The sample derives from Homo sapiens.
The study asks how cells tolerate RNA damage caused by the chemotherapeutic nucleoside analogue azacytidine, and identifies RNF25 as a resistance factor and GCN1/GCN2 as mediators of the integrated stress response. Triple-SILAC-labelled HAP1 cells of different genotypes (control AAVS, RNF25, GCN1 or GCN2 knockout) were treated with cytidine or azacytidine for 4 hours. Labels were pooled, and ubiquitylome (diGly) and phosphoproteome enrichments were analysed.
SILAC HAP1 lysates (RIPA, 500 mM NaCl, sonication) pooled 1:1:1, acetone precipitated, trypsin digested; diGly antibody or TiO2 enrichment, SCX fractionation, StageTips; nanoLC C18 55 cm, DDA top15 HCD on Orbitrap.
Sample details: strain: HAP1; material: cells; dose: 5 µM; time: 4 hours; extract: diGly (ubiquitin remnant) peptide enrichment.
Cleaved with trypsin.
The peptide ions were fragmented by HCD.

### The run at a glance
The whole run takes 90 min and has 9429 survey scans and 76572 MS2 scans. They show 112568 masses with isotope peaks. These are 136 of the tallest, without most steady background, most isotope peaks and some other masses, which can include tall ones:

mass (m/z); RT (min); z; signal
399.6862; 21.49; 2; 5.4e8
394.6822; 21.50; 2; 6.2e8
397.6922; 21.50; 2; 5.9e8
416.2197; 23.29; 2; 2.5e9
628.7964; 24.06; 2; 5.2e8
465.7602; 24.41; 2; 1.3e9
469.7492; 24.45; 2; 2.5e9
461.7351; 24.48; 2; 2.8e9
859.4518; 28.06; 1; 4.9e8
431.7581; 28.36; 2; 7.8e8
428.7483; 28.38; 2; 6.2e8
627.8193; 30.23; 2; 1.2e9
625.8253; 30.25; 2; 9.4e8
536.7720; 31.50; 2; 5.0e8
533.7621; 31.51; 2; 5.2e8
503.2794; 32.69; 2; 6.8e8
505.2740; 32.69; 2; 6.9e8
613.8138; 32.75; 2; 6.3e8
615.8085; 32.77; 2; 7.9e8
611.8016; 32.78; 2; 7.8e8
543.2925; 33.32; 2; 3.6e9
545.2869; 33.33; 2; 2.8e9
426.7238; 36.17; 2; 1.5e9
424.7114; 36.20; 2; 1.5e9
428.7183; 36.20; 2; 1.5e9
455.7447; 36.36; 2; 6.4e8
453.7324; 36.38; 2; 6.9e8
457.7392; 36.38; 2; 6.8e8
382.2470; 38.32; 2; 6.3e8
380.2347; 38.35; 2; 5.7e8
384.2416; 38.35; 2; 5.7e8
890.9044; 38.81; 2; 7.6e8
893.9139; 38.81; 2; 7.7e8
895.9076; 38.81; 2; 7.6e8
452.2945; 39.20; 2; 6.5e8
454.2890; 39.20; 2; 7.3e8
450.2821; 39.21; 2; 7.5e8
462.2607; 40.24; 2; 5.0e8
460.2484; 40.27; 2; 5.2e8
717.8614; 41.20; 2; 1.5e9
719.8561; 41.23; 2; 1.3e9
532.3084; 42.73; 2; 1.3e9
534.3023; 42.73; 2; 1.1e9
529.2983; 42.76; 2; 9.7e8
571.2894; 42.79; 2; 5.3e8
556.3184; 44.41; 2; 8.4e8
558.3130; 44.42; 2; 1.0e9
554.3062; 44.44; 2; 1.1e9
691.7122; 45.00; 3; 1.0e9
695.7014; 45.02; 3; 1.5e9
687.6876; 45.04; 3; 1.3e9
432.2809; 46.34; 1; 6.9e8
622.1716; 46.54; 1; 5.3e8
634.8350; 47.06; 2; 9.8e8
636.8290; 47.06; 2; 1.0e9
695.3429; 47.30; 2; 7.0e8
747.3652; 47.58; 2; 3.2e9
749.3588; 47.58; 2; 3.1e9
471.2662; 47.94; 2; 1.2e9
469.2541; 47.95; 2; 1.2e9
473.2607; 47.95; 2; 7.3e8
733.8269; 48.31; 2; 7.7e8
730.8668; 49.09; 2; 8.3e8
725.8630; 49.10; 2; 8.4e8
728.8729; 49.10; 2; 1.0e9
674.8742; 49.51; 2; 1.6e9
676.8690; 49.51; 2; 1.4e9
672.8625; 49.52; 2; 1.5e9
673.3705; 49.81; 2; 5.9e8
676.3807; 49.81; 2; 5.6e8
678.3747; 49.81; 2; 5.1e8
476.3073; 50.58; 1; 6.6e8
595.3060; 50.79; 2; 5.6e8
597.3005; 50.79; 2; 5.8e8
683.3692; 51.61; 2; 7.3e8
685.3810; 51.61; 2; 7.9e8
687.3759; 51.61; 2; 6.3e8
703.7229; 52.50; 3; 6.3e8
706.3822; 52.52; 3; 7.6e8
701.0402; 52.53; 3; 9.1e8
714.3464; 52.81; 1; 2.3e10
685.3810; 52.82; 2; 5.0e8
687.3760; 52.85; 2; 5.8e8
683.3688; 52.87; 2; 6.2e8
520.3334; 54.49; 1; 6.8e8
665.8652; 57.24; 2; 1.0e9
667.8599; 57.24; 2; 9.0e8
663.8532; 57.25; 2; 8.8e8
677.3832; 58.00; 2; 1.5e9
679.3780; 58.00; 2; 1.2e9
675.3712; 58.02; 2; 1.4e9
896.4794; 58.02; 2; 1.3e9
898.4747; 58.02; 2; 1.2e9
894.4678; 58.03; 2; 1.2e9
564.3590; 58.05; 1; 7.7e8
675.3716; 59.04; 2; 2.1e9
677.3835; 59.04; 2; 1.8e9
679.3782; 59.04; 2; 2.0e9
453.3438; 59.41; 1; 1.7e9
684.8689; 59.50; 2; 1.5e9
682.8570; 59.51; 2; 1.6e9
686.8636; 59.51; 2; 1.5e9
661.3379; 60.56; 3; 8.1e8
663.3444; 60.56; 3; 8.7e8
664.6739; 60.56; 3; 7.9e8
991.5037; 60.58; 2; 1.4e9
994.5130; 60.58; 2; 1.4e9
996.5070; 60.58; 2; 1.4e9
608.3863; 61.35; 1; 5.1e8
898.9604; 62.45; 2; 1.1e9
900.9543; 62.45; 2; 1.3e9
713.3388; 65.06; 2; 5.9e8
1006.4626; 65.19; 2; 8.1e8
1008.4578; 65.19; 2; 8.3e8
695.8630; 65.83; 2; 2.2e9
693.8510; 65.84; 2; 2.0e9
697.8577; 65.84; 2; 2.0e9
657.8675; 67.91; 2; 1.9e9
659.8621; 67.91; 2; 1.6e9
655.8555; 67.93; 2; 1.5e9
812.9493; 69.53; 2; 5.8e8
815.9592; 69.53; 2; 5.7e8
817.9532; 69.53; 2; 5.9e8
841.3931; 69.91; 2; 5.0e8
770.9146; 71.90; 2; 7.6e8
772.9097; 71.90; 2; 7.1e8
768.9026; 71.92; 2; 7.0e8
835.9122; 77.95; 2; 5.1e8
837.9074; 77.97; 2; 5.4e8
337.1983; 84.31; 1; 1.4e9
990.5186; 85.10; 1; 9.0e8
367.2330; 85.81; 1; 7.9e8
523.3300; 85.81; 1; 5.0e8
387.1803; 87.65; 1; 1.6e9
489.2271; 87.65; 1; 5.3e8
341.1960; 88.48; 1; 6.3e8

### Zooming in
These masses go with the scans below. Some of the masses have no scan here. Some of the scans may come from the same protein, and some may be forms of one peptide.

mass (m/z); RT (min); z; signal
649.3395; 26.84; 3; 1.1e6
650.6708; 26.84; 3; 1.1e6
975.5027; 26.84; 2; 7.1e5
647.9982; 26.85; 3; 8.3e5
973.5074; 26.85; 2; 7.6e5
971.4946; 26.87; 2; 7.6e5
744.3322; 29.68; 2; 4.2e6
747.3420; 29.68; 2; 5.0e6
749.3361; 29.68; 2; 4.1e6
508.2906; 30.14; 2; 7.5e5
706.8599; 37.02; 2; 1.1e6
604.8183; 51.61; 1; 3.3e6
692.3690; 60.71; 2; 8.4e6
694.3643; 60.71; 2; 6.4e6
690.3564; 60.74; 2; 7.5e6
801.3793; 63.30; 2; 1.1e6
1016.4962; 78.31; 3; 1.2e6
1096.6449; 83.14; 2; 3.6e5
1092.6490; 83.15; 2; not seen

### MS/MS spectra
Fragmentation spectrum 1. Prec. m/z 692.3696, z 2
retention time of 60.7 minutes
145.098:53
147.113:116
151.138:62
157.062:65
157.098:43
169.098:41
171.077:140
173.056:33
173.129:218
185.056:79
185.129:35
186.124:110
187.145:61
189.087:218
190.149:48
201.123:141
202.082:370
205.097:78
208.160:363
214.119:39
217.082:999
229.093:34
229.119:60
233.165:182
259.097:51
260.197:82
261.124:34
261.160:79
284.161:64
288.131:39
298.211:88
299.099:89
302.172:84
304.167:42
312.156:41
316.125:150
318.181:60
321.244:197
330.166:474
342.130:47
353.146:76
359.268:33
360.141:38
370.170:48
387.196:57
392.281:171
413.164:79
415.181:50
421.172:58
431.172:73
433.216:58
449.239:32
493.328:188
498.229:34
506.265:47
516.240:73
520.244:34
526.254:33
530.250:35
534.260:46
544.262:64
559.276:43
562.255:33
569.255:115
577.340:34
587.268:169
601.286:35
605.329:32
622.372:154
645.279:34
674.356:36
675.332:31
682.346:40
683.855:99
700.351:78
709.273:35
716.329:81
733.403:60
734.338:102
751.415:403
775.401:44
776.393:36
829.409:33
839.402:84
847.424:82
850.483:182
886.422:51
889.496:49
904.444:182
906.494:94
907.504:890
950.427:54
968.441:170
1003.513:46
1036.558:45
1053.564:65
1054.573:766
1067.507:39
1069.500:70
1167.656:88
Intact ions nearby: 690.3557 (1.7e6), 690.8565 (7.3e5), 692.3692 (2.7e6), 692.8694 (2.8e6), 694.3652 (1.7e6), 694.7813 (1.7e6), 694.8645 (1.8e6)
Peaks accounted for: 151.138 (y1), 157.098 (internal-GV), 185.129 (internal-AI), 189.087 (a2), 190.149 (y2-H2O), 201.123 (internal-DI-CO), 205.097 (internal-FG), 208.160 (y2), 217.082 (b2), 229.119 (internal-DI), 233.165 (internal-IF-CO), 261.160 (internal-IF), 302.172 (a3), 304.167 (internal-FGV), 312.156 (b3-H2O), 318.181 (internal-IFG), 321.244 (y3), 330.166 (b3), 342.130 (internal-EET-H2O), 360.141 (internal-EET), 392.281 (y4), 415.181 (internal-GVEE), 493.328 (y5), 506.265 (a5), 534.260 (b5), 622.372 (y6), 683.855 (precursor-NH3++), 733.403 (y7-H2O), 751.415 (y7), 850.483 (y8), 889.496 (y9-H2O), 907.504 (y9), 1036.558 (y10-H2O), 1054.573 (y10), 1167.656 (y11)
Sequences that fit:
* TDIFGVEETAIGK(+4.03)	0.99

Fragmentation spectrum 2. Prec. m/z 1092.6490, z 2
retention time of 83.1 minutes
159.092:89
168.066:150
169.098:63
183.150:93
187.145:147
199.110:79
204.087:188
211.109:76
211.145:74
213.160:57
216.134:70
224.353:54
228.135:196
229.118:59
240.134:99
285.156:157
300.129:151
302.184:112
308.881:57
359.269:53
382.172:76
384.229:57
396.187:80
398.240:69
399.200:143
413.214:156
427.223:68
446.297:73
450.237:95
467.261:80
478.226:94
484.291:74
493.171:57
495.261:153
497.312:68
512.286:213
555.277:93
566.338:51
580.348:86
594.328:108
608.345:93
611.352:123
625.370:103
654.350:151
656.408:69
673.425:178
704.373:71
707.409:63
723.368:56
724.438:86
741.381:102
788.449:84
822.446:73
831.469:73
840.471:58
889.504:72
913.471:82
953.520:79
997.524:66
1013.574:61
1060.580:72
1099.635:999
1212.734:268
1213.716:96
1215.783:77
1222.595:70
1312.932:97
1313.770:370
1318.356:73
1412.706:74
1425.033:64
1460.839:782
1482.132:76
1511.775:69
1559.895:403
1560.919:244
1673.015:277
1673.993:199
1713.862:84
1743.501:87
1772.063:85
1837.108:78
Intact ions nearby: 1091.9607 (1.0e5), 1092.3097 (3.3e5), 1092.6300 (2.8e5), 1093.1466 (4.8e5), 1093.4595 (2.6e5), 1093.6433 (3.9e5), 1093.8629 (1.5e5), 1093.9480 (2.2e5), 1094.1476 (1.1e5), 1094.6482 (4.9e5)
Peaks accounted for: 183.150 (internal-LP-CO), 211.109 (b2-NH3), 211.145 (internal-LP), 213.160 (internal-VL), 228.135 (b2), 285.156 (b3), 300.129 (internal-NGQ), 359.269 (y3), 396.187 (b4-NH3), 398.240 (internal-GQVL), 399.200 (internal-NGQV), 413.214 (b4), 427.223 (internal-PLTD), 446.297 (y4), 484.291 (a5), 495.261 (b5-NH3), 512.286 (b5), 555.277 (internal-PLTDQ), 608.345 (b6-NH3), 625.370 (b6), 654.350 (internal-PLTDQV), 656.408 (y6-NH3), 673.425 (y6), 707.409 (b7-NH3), 724.438 (b7), 788.449 (y7), 889.504 (y8), 1099.635 (y10), 1212.734 (y11), 1313.770 (y12), 1460.839 (y13), 1559.895 (y14), 1673.015 (y15), 1772.063 (y16)
Sequences that fit:
* LNGQVLVFTLPLTDQVSVIK	0.90

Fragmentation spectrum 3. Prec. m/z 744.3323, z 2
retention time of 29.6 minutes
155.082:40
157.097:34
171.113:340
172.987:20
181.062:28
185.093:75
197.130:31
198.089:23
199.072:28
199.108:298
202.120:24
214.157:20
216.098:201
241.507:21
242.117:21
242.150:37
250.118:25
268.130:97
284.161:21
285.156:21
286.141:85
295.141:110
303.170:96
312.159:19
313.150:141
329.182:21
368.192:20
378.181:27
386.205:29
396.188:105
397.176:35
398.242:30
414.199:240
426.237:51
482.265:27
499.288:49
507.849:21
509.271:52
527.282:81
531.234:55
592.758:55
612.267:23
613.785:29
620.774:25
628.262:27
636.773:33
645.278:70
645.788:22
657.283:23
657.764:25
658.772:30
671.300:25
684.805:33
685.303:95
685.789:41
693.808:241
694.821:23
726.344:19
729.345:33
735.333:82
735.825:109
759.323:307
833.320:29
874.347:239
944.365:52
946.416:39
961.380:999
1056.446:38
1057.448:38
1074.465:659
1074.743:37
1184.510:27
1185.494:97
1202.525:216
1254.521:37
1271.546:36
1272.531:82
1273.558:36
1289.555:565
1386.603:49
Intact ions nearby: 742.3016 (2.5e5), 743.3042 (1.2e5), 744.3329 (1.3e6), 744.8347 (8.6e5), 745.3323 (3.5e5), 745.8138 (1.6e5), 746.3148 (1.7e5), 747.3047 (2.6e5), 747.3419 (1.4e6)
Peaks accounted for: 157.097 (internal-PS-CO), 171.113 (a2), 185.093 (internal-PS), 198.089 (internal-SQ-H2O), 199.108 (b2), 214.157 (internal-QL-CO), 216.098 (internal-SQ), 242.150 (internal-QL), 268.130 (b3-H2O), 286.141 (b3), 295.141 (internal-PSQ-H2O), 313.150 (internal-PSQ), 329.182 (internal-SQL), 386.205 (a4), 396.188 (b4-H2O), 397.176 (b4-NH3), 414.199 (b4), 426.237 (internal-PSQL), 499.288 (a5), 509.271 (b5-H2O), 527.282 (b5), 531.234 (y3), 592.758 (y9-H2O++), 636.773 (y10-NH3++), 645.278 (y4), 671.300 (b11++), 684.805 (y11-H2O++), 685.303 (y11-NH3++), 693.808 (y11++), 729.345 (b7), 735.333 (precursor-H2O++), 735.825 (precursor-NH3++), 759.323 (y5), 874.347 (y6), 944.365 (y7-NH3), 961.380 (y7), 1056.446 (y8-H2O), 1057.448 (y8-NH3), 1074.465 (y8), 1184.510 (y9-H2O), 1185.494 (b10), 1202.525 (y9), 1271.546 (y10-H2O), 1272.531 (y10-NH3), 1289.555 (y10), 1386.603 (y11)
Sequences that fit:
* TPSQLSDNNC[+125.0477]RQ	0.90

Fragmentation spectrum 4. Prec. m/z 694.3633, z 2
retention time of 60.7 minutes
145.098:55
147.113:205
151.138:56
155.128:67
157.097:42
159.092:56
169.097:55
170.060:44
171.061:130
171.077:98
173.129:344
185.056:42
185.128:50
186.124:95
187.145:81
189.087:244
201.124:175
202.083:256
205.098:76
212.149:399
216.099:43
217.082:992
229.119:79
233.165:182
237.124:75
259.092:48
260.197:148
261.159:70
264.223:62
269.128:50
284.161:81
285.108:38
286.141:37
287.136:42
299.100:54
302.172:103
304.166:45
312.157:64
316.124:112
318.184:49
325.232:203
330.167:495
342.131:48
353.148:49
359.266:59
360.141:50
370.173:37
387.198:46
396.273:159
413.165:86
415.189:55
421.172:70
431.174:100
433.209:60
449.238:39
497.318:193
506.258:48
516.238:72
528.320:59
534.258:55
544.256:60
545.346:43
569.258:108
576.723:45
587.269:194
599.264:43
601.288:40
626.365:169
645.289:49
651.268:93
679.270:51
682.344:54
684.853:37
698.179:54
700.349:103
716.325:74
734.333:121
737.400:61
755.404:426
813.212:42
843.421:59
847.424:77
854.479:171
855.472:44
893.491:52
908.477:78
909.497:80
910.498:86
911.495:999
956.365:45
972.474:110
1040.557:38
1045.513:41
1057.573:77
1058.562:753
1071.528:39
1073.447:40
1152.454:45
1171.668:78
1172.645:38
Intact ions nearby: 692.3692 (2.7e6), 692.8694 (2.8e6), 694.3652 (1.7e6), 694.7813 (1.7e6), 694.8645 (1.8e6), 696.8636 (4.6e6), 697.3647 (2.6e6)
Relative to scan 1, the neutral mass is about 3.99 Da heavier. The peaks in common include scan 1's b2, b3 and b5. Moved by the same mass: scan 1's y1 to 155.128, y2 to 212.149, y3 to 325.232, y4 to 396.273, y5 to 497.318.
Peaks accounted for: 155.128 (y1), 157.097 (internal-GV), 185.128 (internal-AI), 189.087 (a2), 201.124 (internal-DI-CO), 205.098 (internal-FG), 212.149 (y2), 217.082 (b2), 229.119 (internal-DI), 233.165 (internal-IF-CO), 259.092 (internal-EE), 261.159 (internal-IF), 286.141 (internal-GVE), 302.172 (a3), 304.166 (internal-FGV), 312.157 (b3-H2O), 318.184 (internal-IFG), 325.232 (y3), 330.167 (b3), 342.131 (internal-EET-H2O), 360.141 (internal-EET), 396.273 (y4), 433.209 (internal-DIFG), 497.318 (y5), 506.258 (a5), 534.258 (b5), 626.365 (y6), 737.400 (y7-H2O), 755.404 (y7), 854.479 (y8), 893.491 (y9-H2O), 911.495 (y9), 1040.557 (y10-H2O), 1058.562 (y10)
Sequences that fit:
* TDIFGVEETAIGK(+8.01)	0.99

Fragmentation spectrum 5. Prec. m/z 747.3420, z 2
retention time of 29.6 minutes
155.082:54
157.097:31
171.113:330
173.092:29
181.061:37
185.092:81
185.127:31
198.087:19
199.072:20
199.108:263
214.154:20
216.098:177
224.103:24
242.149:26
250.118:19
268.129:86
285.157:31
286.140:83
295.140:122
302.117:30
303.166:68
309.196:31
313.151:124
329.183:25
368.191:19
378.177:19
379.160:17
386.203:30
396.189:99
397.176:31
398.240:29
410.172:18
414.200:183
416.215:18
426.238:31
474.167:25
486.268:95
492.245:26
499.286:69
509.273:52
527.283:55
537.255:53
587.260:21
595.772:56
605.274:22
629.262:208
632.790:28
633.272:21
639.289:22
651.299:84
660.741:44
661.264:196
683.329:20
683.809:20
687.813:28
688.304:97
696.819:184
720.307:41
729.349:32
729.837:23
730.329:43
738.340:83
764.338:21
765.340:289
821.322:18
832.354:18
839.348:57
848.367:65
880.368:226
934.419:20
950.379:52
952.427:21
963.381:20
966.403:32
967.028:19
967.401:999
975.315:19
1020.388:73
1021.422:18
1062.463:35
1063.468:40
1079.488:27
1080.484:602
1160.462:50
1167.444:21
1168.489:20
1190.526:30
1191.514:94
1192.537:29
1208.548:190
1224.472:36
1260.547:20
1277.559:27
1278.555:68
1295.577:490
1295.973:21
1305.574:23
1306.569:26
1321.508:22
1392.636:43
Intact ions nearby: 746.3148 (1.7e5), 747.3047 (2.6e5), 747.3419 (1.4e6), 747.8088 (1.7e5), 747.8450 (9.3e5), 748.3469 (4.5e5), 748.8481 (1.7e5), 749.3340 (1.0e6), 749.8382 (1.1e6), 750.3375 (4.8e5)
Relative to scan 3, this peptide measures about 6.02 Da heavier. The peaks in common include that scan's b2, b3, b4, b5 and b7. Shifted by that mass: that scan's y3 to 537.255, y4 to 651.299, y5 to 765.340, y6 to 880.368, y7 to 967.401.
Peaks accounted for: 157.097 (internal-PS-CO), 171.113 (a2), 185.092 (internal-PS), 198.087 (internal-SQ-H2O), 199.108 (b2), 214.154 (internal-QL-CO), 216.098 (internal-SQ), 242.149 (internal-QL), 268.129 (b3-H2O), 286.140 (b3), 295.140 (internal-PSQ-H2O), 309.196 (y2), 313.151 (internal-PSQ), 329.183 (internal-SQL), 386.203 (a4), 396.189 (b4-H2O), 397.176 (b4-NH3), 414.200 (b4), 416.215 (internal-SQLS), 426.238 (internal-PSQL), 499.286 (a5), 509.273 (b5-H2O), 527.283 (b5), 537.255 (y3), 595.772 (y9-H2O++), 639.289 (y10-H2O++), 651.299 (y4), 687.813 (y11-H2O++), 688.304 (y11-NH3++), 696.819 (y11++), 729.349 (b7), 738.340 (precursor-H2O++), 765.340 (y5), 880.368 (y6), 950.379 (y7-NH3), 967.401 (y7), 1063.468 (y8-NH3), 1080.484 (y8), 1190.526 (y9-H2O), 1191.514 (y9-NH3), 1208.548 (y9), 1277.559 (y10-H2O), 1278.555 (y10-NH3), 1295.577 (y10), 1392.636 (y11)
Sequences that fit:
* TPSQLSDNNC[+125.0477]R[+6.0201]Q	0.90

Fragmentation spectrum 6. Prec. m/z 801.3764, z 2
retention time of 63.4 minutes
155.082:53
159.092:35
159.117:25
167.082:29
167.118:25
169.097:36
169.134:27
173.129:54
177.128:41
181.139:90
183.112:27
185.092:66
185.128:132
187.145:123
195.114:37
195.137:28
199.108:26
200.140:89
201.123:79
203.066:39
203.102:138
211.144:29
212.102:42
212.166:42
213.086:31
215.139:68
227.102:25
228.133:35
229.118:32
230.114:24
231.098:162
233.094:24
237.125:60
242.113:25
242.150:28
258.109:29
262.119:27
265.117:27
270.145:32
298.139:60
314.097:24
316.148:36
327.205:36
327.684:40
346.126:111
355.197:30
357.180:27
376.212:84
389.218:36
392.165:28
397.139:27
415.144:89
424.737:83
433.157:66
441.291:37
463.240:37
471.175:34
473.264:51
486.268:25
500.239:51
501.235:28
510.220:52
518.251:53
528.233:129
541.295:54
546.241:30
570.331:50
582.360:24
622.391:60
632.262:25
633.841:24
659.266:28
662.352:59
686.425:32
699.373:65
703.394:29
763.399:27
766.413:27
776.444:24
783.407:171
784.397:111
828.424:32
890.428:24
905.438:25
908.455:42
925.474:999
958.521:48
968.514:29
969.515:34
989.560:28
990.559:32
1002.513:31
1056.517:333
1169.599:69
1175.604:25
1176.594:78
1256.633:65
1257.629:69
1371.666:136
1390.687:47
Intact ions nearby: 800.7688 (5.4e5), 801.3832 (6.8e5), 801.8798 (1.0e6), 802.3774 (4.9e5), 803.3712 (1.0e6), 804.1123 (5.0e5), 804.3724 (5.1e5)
Peaks accounted for: 173.129 (internal-SL-CO), 181.139 (y1), 183.112 (internal-SL-H2O), 199.108 (internal-PE-CO), 201.123 (internal-SL), 203.066 (internal-DS), 203.102 (a2), 213.086 (b2-H2O), 227.102 (internal-PE), 231.098 (b2), 298.139 (internal-DSL-H2O), 316.148 (internal-DSL), 346.126 (b3), 415.144 (b4-H2O), 433.157 (b4), 441.291 (y3), 463.240 (y7++), 528.233 (b5-H2O), 546.241 (b5), 570.331 (y4), 632.262 (internal-PEEEF), 659.266 (b6-H2O), 699.373 (y5), 828.424 (y6), 908.455 (y7-NH3), 925.474 (y7), 1056.517 (y8), 1169.599 (y9), 1256.633 (y10), 1257.629 (y10 M+1), 1371.666 (y11)
Sequences that fit:
* TEDSLMPEEEFLR(+6.02)	0.99

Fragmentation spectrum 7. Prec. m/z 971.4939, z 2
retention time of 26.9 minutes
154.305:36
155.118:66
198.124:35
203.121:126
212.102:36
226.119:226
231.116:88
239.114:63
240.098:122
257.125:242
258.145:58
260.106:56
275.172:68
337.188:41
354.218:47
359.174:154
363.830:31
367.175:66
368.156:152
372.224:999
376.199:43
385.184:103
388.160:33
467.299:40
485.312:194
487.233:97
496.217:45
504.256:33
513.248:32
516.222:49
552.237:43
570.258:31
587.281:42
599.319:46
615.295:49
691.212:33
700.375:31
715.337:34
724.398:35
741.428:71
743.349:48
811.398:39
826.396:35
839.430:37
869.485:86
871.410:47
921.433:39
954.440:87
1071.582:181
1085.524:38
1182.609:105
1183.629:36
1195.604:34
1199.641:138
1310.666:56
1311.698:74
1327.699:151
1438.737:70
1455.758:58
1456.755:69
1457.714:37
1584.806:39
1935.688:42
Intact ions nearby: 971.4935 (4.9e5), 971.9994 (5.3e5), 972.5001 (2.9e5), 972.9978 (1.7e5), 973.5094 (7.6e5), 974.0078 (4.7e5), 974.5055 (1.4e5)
Peaks accounted for: 198.124 (internal-PQ-CO), 203.121 (a2), 226.119 (internal-PQ), 231.116 (b2), 257.125 (internal-QQ), 258.145 (y2-NH3), 260.106 (internal-MQ), 275.172 (y2), 359.174 (b3), 372.224 (y3), 385.184 (internal-QQQ), 467.299 (y4-H2O), 485.312 (y4), 487.233 (b4), 516.222 (internal-MQQQ), 615.295 (b5), 724.398 (y6-NH3), 741.428 (y6), 743.349 (b6), 869.485 (y7), 871.410 (b7), 954.440 (b8-H2O), 1071.582 (y9), 1182.609 (y10-NH3), 1199.641 (y10), 1310.666 (y11-NH3), 1327.699 (y11), 1438.737 (y12-NH3), 1455.758 (y12), 1456.755 (y12 M+1)
Sequences that fit:
* VMQQQQQTTQQQLPQK	0.99

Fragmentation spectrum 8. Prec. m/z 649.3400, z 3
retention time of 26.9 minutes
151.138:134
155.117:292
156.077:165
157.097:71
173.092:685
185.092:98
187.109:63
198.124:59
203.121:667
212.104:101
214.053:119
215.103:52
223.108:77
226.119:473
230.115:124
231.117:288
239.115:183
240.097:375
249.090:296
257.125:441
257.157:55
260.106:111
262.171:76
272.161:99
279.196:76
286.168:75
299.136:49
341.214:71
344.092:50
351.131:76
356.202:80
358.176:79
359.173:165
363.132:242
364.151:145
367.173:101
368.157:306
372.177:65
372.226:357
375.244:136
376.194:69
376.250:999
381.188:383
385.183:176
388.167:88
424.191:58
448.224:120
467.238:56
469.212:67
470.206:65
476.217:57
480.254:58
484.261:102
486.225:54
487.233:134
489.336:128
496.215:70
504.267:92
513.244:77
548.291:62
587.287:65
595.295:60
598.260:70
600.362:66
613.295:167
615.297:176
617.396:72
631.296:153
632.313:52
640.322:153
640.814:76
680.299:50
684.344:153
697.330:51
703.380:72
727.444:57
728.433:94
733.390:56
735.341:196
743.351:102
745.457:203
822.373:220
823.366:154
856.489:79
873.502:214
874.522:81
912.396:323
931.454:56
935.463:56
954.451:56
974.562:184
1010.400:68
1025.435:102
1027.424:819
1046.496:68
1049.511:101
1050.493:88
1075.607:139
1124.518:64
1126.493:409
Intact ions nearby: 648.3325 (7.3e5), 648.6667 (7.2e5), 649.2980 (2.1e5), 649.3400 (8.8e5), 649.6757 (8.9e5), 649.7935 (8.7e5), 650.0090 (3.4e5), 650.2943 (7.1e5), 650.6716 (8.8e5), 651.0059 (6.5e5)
Against scan 7, this peptide measures about 4.02 Da heavier. Shared peaks include scan 7's b2, b3, b4, b5 and b6. Moved by the same mass: that scan's y2 to 279.196, y3 to 376.250, y4 to 489.336, y6 to 745.457, y7 to 873.502.
Peaks accounted for: 151.138 (y1), 203.121 (a2), 231.117 (b2), 262.171 (y2-NH3), 279.196 (y2), 359.173 (b3), 376.250 (y3), 385.183 (internal-QQQ), 388.167 (internal-MQQ), 470.206 (b4-NH3), 487.233 (b4), 489.336 (y4), 513.244 (internal-QQQQ), 598.260 (b5-NH3), 600.362 (y5-NH3), 615.297 (b5), 617.396 (y5), 728.433 (y6-NH3), 743.351 (b6), 745.457 (y6), 856.489 (y7-NH3), 873.502 (y7), 954.451 (b8-H2O), 974.562 (y8), 1075.607 (y9)
Sequences that fit:
* VMQQQQQTTQQQLPQK(+4.03)	0.99

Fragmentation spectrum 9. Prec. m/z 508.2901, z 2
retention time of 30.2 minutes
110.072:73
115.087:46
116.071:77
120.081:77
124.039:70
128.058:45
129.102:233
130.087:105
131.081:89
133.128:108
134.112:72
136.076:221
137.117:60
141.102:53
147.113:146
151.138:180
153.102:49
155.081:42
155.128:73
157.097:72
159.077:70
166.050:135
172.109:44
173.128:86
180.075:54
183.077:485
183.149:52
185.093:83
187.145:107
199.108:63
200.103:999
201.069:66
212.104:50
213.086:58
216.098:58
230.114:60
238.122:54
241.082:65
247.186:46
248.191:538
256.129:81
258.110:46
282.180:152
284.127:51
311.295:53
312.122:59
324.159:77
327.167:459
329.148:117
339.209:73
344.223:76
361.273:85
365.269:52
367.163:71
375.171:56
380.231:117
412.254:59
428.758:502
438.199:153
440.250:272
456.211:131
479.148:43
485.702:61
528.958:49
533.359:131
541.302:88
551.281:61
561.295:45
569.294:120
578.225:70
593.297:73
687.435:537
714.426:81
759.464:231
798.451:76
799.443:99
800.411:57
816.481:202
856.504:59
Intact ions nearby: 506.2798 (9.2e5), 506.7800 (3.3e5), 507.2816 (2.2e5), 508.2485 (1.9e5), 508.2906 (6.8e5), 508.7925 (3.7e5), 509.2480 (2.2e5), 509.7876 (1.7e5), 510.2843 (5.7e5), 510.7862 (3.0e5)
Peaks accounted for: 133.128 (y1-H2O), 134.112 (y1-NH3), 151.138 (y1), 172.109 (a2), 183.077 (b2-NH3), 200.103 (b2), 212.104 (internal-SAA-H2O), 230.114 (internal-SAA), 248.191 (y2), 256.129 (internal-PSA), 282.180 (internal-AIP), 312.122 (b3-NH3), 327.167 (internal-PSAA), 329.148 (b3), 344.223 (y7++), 361.273 (y3), 440.250 (internal-PSAAI), 687.435 (y7), 798.451 (y8-H2O), 799.443 (y8-NH3), 816.481 (y8)
Sequences that fit:
* AQEPSAAIPK(+4.03)	0.99

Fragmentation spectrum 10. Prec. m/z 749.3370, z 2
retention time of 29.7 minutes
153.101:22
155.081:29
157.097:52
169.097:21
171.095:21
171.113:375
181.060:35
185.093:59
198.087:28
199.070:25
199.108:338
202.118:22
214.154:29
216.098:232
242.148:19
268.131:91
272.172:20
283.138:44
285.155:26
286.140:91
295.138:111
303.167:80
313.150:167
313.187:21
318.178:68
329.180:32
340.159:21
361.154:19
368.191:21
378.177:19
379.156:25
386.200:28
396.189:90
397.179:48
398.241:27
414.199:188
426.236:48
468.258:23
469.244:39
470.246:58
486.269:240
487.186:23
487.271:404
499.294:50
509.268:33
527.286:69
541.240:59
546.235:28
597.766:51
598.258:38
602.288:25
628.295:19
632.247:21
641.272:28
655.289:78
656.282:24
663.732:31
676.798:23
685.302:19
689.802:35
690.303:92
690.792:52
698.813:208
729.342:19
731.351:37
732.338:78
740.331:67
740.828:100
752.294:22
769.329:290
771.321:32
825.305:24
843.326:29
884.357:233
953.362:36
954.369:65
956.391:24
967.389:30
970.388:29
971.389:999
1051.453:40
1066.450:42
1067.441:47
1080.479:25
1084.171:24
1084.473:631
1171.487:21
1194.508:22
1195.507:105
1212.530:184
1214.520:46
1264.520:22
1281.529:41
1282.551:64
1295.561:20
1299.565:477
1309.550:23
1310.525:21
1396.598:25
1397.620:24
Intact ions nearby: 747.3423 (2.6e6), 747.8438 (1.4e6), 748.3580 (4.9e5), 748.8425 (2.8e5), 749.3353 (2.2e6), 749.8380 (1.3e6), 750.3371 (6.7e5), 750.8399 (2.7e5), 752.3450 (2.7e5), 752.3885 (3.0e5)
Compared with scan 3, the neutral mass is about 10.01 Da heavier. Recurring here: scan 3's b2, b3, b4, b5 and b7. Moved by the same mass: that scan's y3 to 541.240, y4 to 655.289, y5 to 769.329, y6 to 884.357, y7 to 971.389.
Peaks accounted for: 157.097 (internal-PS-CO), 171.113 (a2), 185.093 (internal-PS), 198.087 (internal-SQ-H2O), 199.108 (b2), 214.154 (internal-QL-CO), 216.098 (internal-SQ), 242.148 (internal-QL), 268.131 (b3-H2O), 286.140 (b3), 295.138 (internal-PSQ-H2O), 313.150 (internal-PSQ), 313.187 (y2), 329.180 (internal-SQL), 396.189 (b4-H2O), 414.199 (b4), 426.236 (internal-PSQL), 509.268 (b5-H2O), 527.286 (b5), 541.240 (y3), 597.766 (y9-H2O++), 598.258 (y9-NH3++), 628.295 (internal-PSQLSD), 655.289 (y4), 689.802 (y11-H2O++), 690.303 (y11-NH3++), 698.813 (y11++), 729.342 (b7), 740.331 (precursor-H2O++), 740.828 (precursor-NH3++), 769.329 (y5), 884.357 (y6), 954.369 (y7-NH3), 971.389 (y7), 1067.441 (y8-NH3), 1084.473 (y8), 1195.507 (y9-NH3), 1212.530 (y9), 1299.565 (y10)
Sequences that fit:
* TPSQLSDNNC[+125.0477]R[+10.0083]Q	0.90

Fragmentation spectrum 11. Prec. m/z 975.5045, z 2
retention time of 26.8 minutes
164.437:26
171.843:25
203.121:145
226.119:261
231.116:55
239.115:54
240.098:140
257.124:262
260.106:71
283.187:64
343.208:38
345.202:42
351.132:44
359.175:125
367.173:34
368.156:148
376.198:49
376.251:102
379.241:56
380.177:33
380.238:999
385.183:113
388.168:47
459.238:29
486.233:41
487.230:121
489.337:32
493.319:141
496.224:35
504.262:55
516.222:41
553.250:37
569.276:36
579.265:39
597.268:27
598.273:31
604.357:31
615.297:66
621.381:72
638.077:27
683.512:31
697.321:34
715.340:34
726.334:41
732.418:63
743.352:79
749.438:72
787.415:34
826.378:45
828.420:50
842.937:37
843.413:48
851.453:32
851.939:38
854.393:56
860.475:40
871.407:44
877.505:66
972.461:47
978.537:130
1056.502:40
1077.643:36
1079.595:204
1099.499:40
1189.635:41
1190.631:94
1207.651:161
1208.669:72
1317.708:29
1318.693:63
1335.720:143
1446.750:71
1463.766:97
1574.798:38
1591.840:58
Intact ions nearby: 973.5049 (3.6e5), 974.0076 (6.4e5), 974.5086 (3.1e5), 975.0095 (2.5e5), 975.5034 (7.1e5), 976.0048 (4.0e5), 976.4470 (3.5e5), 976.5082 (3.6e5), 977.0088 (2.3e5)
Relative to scan 7, this peptide measures about 8.02 Da heavier. Shared peaks include that scan's b2, b3, b4, b5, b6 and b7. Moved by the same mass: scan 7's y2 to 283.187, y3 to 380.238, y6 to 749.438, y7 to 877.505, y9 to 1079.595.
Peaks accounted for: 203.121 (a2), 226.119 (internal-PQ), 231.116 (b2), 257.124 (internal-QQ), 260.106 (internal-MQ), 283.187 (y2), 359.175 (b3), 380.238 (y3), 385.183 (internal-QQQ), 388.168 (internal-MQQ), 459.238 (a4), 486.233 (internal-QQQT), 487.230 (b4), 493.319 (y4), 516.222 (internal-MQQQ), 598.273 (b5-NH3), 604.357 (y5-NH3), 615.297 (b5), 621.381 (y5), 726.334 (b6-NH3), 732.418 (y6-NH3), 743.352 (b6), 749.438 (y6), 787.415 (y13-H2O++), 843.413 (a7), 851.453 (y14-H2O++), 851.939 (y14-NH3++), 854.393 (b7-NH3), 860.475 (y7-NH3), 871.407 (b7), 877.505 (y7), 972.461 (b8), 978.537 (y8), 1079.595 (y9), 1189.635 (y10-H2O), 1190.631 (y10-NH3), 1207.651 (y10), 1317.708 (y11-H2O), 1318.693 (y11-NH3), 1335.720 (y11), 1446.750 (y12-NH3), 1463.766 (y12), 1574.798 (y13-NH3), 1591.840 (y13)
Sequences that fit:
* VMQQQQQTTQQQLPQK(+8.01)	0.99

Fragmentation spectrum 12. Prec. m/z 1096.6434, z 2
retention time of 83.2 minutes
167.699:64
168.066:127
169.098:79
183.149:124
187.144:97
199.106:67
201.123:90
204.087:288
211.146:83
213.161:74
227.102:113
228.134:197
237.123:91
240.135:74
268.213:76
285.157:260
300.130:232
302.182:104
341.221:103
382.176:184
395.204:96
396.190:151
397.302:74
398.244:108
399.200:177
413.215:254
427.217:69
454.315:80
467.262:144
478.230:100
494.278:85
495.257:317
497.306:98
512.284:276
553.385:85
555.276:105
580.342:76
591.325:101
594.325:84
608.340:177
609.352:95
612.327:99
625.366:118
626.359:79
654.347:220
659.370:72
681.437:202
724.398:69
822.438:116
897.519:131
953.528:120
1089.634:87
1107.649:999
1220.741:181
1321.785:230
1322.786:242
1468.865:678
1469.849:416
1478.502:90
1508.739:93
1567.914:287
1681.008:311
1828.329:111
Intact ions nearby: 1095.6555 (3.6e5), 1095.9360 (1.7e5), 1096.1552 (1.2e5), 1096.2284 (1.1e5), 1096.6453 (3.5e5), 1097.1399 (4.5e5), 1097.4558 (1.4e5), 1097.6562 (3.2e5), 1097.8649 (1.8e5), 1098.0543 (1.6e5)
Relative to scan 2, the neutral mass is about 7.99 Da heavier. Shared peaks include scan 2's b2, b3, b4, b5 and b6. Moved by the same mass: that scan's y10 to 1107.649, y11 to 1220.741, y12 to 1321.785, y14 to 1567.914, y15 to 1681.008.
Peaks accounted for: 183.149 (internal-LP-CO), 211.146 (internal-LP), 213.161 (internal-VL), 228.134 (b2), 268.213 (y2), 285.157 (b3), 300.130 (internal-NGQ), 341.221 (internal-QVL), 395.204 (b4-H2O), 396.190 (b4-NH3), 398.244 (internal-GQVL), 399.200 (internal-NGQV), 413.215 (b4), 427.217 (internal-PLTD), 454.315 (y4), 494.278 (b5-H2O), 495.257 (b5-NH3), 512.284 (b5), 553.385 (y5), 555.276 (internal-PLTDQ), 608.340 (b6-NH3), 625.366 (b6), 654.347 (internal-PLTDQV), 681.437 (y6), 897.519 (y8), 1089.634 (y10-H2O), 1107.649 (y10), 1220.741 (y11), 1321.785 (y12), 1322.786 (y12 M+1), 1468.865 (y13), 1567.914 (y14), 1681.008 (y15)
Sequences that fit:
* LNGQVLVFTLPLTDQVSVIK(+8.01)	0.99

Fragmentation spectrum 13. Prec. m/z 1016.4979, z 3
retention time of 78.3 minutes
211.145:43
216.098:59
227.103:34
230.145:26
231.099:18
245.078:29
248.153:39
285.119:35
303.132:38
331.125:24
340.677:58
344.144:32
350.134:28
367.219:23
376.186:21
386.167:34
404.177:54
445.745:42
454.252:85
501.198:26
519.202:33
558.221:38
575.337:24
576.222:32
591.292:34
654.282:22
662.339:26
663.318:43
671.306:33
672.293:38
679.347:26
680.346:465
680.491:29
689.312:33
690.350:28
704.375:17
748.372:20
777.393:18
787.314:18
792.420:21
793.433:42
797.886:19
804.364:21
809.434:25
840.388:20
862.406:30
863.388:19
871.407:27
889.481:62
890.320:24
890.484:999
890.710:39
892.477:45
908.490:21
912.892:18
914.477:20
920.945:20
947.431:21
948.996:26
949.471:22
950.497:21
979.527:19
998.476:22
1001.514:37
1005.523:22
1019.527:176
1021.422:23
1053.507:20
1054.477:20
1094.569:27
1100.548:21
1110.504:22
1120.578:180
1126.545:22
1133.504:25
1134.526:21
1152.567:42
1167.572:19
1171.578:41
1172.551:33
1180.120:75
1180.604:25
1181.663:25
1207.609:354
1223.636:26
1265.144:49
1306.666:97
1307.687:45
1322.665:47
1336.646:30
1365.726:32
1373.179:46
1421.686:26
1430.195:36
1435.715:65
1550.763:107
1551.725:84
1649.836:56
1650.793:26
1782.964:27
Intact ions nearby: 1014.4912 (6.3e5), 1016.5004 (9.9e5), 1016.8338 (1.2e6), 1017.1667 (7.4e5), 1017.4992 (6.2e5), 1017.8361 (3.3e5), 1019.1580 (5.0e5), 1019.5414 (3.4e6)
Peaks accounted for: 211.145 (internal-PI), 216.098 (internal-NT), 227.103 (internal-EP), 231.099 (internal-TE), 245.078 (internal-DE), 248.153 (internal-DK(+4.03)), 285.119 (b3-H2O), 303.132 (b3), 331.125 (internal-NTD), 340.677 (y5++), 344.144 (internal-VDE), 350.134 (internal-DSF), 367.219 (y2), 376.186 (a4), 386.167 (b4-H2O), 404.177 (b4), 445.745 (y7++), 454.252 (y3), 501.198 (b5-H2O), 519.202 (b5), 558.221 (b6-H2O), 576.222 (b6), 662.339 (y5-H2O), 663.318 (y5-NH3), 671.306 (b7-H2O), 672.293 (b7-NH3), 680.346 (y5), 689.312 (b7), 787.314 (b8-NH3), 793.433 (y6), 797.886 (b15-H2O++), 862.406 (b16-H2O++), 871.407 (b16++), 890.484 (y7), 920.945 (b17++), 948.996 (y16++), 1001.514 (y8-H2O), 1005.523 (y17++), 1019.527 (y8), 1021.422 (b10-NH3), 1120.578 (y9), 1133.504 (b11-H2O), 1171.578 (y20-NH3++), 1207.609 (y10), 1265.144 (y22++), 1306.666 (y11), 1322.665 (y23++), 1373.179 (y24++), 1421.686 (y25-NH3++), 1430.195 (y25++), 1435.715 (y12), 1550.763 (y13), 1649.836 (y14)
Sequences that fit:
* TSNTDGIDSFLDK(+4.03)VDEVSTEPIPESWR(+6.02)	0.99

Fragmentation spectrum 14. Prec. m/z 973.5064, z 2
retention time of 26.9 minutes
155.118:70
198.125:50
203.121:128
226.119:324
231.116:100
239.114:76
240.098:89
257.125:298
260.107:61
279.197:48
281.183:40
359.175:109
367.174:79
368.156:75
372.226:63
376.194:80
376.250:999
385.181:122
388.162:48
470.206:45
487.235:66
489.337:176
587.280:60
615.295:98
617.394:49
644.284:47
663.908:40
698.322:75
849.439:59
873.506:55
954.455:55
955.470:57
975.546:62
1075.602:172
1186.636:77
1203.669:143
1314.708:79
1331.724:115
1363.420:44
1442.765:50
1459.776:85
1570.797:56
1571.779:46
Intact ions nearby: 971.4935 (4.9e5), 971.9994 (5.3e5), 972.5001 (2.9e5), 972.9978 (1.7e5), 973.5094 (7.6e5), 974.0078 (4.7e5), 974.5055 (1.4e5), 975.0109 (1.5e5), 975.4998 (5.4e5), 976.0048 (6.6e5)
Same neutral mass as scan 8, at another charge and at about the same time. Shared peaks include scan 8's b4, b5, y2, y3, y4, y5, y7 and y9.
Peaks accounted for: 198.125 (internal-PQ-CO), 203.121 (a2), 226.119 (internal-PQ), 231.116 (b2), 257.125 (internal-QQ), 260.107 (internal-MQ), 279.197 (y2), 359.175 (b3), 376.250 (y3), 385.181 (internal-QQQ), 388.162 (internal-MQQ), 470.206 (b4-NH3), 487.235 (b4), 489.337 (y4), 615.295 (b5), 617.394 (y5), 849.439 (y14-H2O++), 873.506 (y7), 954.455 (b8-H2O), 1075.602 (y9), 1186.636 (y10-NH3), 1203.669 (y10), 1314.708 (y11-NH3), 1331.724 (y11), 1442.765 (y12-NH3), 1459.776 (y12), 1570.797 (y13-NH3)
Sequences that fit:
* VMQQQQQTTQQQLPQK(+4.03)	0.99

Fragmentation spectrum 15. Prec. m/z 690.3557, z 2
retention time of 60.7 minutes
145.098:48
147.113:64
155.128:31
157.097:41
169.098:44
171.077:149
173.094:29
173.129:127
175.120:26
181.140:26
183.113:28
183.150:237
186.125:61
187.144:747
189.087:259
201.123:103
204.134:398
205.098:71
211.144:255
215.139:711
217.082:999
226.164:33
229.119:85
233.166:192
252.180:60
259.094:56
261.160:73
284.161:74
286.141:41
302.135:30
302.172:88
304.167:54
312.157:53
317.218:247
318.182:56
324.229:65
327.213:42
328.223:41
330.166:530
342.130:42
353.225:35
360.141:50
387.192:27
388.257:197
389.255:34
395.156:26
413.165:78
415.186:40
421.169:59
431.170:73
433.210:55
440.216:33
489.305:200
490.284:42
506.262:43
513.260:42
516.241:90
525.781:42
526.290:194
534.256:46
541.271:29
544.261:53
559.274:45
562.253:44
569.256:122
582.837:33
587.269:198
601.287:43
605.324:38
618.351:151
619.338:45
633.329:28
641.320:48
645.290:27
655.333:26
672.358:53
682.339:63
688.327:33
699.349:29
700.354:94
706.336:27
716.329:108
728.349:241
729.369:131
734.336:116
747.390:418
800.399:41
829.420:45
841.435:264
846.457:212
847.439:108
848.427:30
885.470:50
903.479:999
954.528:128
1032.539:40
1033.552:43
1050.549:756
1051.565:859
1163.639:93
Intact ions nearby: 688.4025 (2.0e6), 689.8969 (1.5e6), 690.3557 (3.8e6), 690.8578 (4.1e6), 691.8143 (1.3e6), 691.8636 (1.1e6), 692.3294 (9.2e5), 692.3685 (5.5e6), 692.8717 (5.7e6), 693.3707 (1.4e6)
Relative to scan 1, the neutral mass is about 4.03 Da lighter. Shared peaks include scan 1's b2, b3 and b5. Moved by the same mass: that scan's y1 to 147.113, y2 to 204.134, y3 to 317.218, y4 to 388.257, y5 to 489.305.
Peaks accounted for: 145.098 (internal-TA-CO), 147.113 (y1), 157.097 (internal-GV), 173.094 (internal-TA), 186.125 (y2-H2O), 189.087 (a2), 201.123 (internal-DI-CO), 204.134 (y2), 205.098 (internal-FG), 217.082 (b2), 229.119 (internal-DI), 233.166 (internal-IF-CO), 259.094 (internal-EE), 261.160 (internal-IF), 286.141 (internal-GVE), 302.135 (internal-ETA), 302.172 (a3), 304.167 (internal-FGV), 312.157 (b3-H2O), 317.218 (y3), 318.182 (internal-IFG), 330.166 (b3), 342.130 (internal-EET-H2O), 360.141 (internal-EET), 388.257 (y4), 415.186 (internal-GVEE), 433.210 (internal-DIFG), 489.305 (y5), 506.262 (a5), 516.241 (b5-H2O), 525.781 (y10++), 534.256 (b5), 618.351 (y6), 633.329 (b6), 747.390 (y7), 846.457 (y8), 885.470 (y9-H2O), 903.479 (y9), 1032.539 (y10-H2O), 1050.549 (y10), 1163.639 (y11)
Sequences that fit:
* TDIFGVEETAIGK	0.99

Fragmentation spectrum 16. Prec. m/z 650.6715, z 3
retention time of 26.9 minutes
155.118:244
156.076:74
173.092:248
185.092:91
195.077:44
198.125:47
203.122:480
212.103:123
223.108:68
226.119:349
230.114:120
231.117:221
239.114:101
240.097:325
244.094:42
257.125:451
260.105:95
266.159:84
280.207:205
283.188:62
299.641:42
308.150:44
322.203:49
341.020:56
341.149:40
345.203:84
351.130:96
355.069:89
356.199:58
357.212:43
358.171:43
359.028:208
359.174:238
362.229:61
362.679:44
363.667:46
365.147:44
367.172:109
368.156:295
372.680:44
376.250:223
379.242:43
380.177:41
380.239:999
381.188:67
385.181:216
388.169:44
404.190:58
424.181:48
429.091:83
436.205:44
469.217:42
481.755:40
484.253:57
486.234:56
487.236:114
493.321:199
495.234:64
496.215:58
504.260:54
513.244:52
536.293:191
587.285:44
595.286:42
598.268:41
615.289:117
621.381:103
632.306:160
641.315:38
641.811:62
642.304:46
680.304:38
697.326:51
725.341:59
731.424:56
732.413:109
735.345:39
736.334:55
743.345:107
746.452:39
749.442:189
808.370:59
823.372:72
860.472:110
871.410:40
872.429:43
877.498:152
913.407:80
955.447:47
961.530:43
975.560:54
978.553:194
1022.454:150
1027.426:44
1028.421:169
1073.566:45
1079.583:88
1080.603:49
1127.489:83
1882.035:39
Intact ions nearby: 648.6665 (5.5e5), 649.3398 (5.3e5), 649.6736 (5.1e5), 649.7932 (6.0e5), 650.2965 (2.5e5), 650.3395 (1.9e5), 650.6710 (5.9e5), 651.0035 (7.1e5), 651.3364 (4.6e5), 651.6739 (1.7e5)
Same neutral mass as scan 11, in a different charge state and at about the same time. Recurring here: scan 11's y2, y3, y4, y5, y6, y7, y8 and y9.
Peaks accounted for: 203.122 (a2), 231.117 (b2), 266.159 (y2-NH3), 283.188 (y2), 358.171 (internal-QQT), 359.174 (b3), 362.229 (y3-H2O), 380.239 (y3), 385.181 (internal-QQQ), 469.217 (b4-H2O), 486.234 (internal-QQQT), 487.236 (b4), 493.321 (y4), 513.244 (internal-QQQQ), 598.268 (b5-NH3), 615.289 (b5), 621.381 (y5), 725.341 (b6-H2O), 732.413 (y6-NH3), 743.345 (b6), 749.442 (y6), 860.472 (y7-NH3), 871.410 (b7), 877.498 (y7), 955.447 (b8-NH3), 961.530 (y8-NH3), 978.553 (y8), 1079.583 (y9)
Sequences that fit:
* VMQQQQQTTQQQLPQK(+8.01)	0.99

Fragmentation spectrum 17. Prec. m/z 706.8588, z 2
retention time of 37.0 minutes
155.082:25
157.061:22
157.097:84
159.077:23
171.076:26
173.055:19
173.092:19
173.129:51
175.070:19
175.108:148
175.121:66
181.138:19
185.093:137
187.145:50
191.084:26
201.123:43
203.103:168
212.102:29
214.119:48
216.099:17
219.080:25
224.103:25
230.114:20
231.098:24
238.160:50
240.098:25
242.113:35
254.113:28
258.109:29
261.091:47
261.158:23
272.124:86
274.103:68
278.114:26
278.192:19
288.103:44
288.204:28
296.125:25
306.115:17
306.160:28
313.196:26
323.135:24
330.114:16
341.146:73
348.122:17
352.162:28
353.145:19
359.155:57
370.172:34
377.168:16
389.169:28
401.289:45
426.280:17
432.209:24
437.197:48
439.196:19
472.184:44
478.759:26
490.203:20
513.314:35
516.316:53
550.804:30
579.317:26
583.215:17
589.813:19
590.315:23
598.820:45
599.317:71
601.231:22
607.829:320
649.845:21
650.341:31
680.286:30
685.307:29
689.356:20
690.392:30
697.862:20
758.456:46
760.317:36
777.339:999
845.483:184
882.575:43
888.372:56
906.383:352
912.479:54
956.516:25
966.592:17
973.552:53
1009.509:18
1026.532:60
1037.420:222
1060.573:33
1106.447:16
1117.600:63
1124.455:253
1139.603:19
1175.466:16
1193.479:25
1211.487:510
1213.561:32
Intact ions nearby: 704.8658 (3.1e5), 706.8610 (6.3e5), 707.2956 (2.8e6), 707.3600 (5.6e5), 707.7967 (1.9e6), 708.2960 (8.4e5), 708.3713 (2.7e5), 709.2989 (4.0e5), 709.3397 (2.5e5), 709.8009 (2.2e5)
Peaks accounted for: 171.076 (a2), 175.121 (y1), 278.114 (b3-H2O), 288.204 (y2), 296.125 (b3), 353.145 (b4), 401.289 (y3), 478.759 (y7-NH3++), 516.316 (y4), 598.820 (y10-H2O++), 599.317 (y10-NH3++), 607.829 (y10++), 697.862 (precursor-H2O++), 758.456 (y5), 845.483 (y6), 956.516 (y7-NH3), 973.552 (y7), 1060.573 (y8), 1117.600 (y9)
Sequences that fit:
* (-17.03)-QSPGSQSK(+114.04)DLLR	0.99
Further peaks fit a co-eluting peptide: TTSSMEPNEMMR, charge 2, m/z 707.30; its peaks: 203.103 (b2), 306.160 (y2), 377.168 (b4), 680.286 (y5), 777.339 (y6), 906.383 (y7), 1037.420 (y8), 1124.455 (y9), 1211.487 (y10)

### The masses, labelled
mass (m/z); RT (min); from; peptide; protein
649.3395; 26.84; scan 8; VMQQQQQTTQQQLPQK(+4.03); SF3A1
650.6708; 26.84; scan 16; VMQQQQQTTQQQLPQK(+8.01); SF3A1
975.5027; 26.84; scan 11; VMQQQQQTTQQQLPQK(+8.01); SF3A1
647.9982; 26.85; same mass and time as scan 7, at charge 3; VMQQQQQTTQQQLPQK; SF3A1
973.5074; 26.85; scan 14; VMQQQQQTTQQQLPQK(+4.03); SF3A1
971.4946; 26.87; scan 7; VMQQQQQTTQQQLPQK; SF3A1
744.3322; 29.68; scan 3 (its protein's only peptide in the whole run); TPSQLSDNNC[+125.0477]RQ; VPS26B (rests on one peptide)
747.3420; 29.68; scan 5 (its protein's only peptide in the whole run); TPSQLSDNNC[+125.0477]R[+6.0201]Q; VPS26B (rests on one peptide)
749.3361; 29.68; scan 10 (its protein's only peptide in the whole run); TPSQLSDNNC[+125.0477]R[+10.0083]Q; VPS26B (rests on one peptide)
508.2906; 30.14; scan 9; AQEPSAAIPK(+4.03); SF3A1
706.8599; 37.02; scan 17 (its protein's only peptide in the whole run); (-17.03)-QSPGSQSK(+114.04)DLLR; G2E3 (rests on one peptide)
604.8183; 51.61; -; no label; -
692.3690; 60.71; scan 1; TDIFGVEETAIGK(+4.03); SF3A1
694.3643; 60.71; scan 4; TDIFGVEETAIGK(+8.01); SF3A1
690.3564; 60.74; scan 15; TDIFGVEETAIGK; SF3A1
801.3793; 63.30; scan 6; TEDSLMPEEEFLR(+6.02); SF3A1
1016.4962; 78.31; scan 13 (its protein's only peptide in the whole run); TSNTDGIDSFLDK(+4.03)VDEVSTEPIPESWR(+6.02); SLC27A2 (rests on one peptide)
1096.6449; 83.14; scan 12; LNGQVLVFTLPLTDQVSVIK(+8.01); SF3A1
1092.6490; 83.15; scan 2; LNGQVLVFTLPLTDQVSVIK; SF3A1

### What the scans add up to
- Scans 1, 2, 4, 6, 7, 8, 9, 11, 12, 14, 15 and 16: 5 peptides of Splicing factor 3A subunit 1 (SF3A1, Q15459). These scans cover residues 106-131, 474-486, 687-699 and 722-741 of its 793 residues.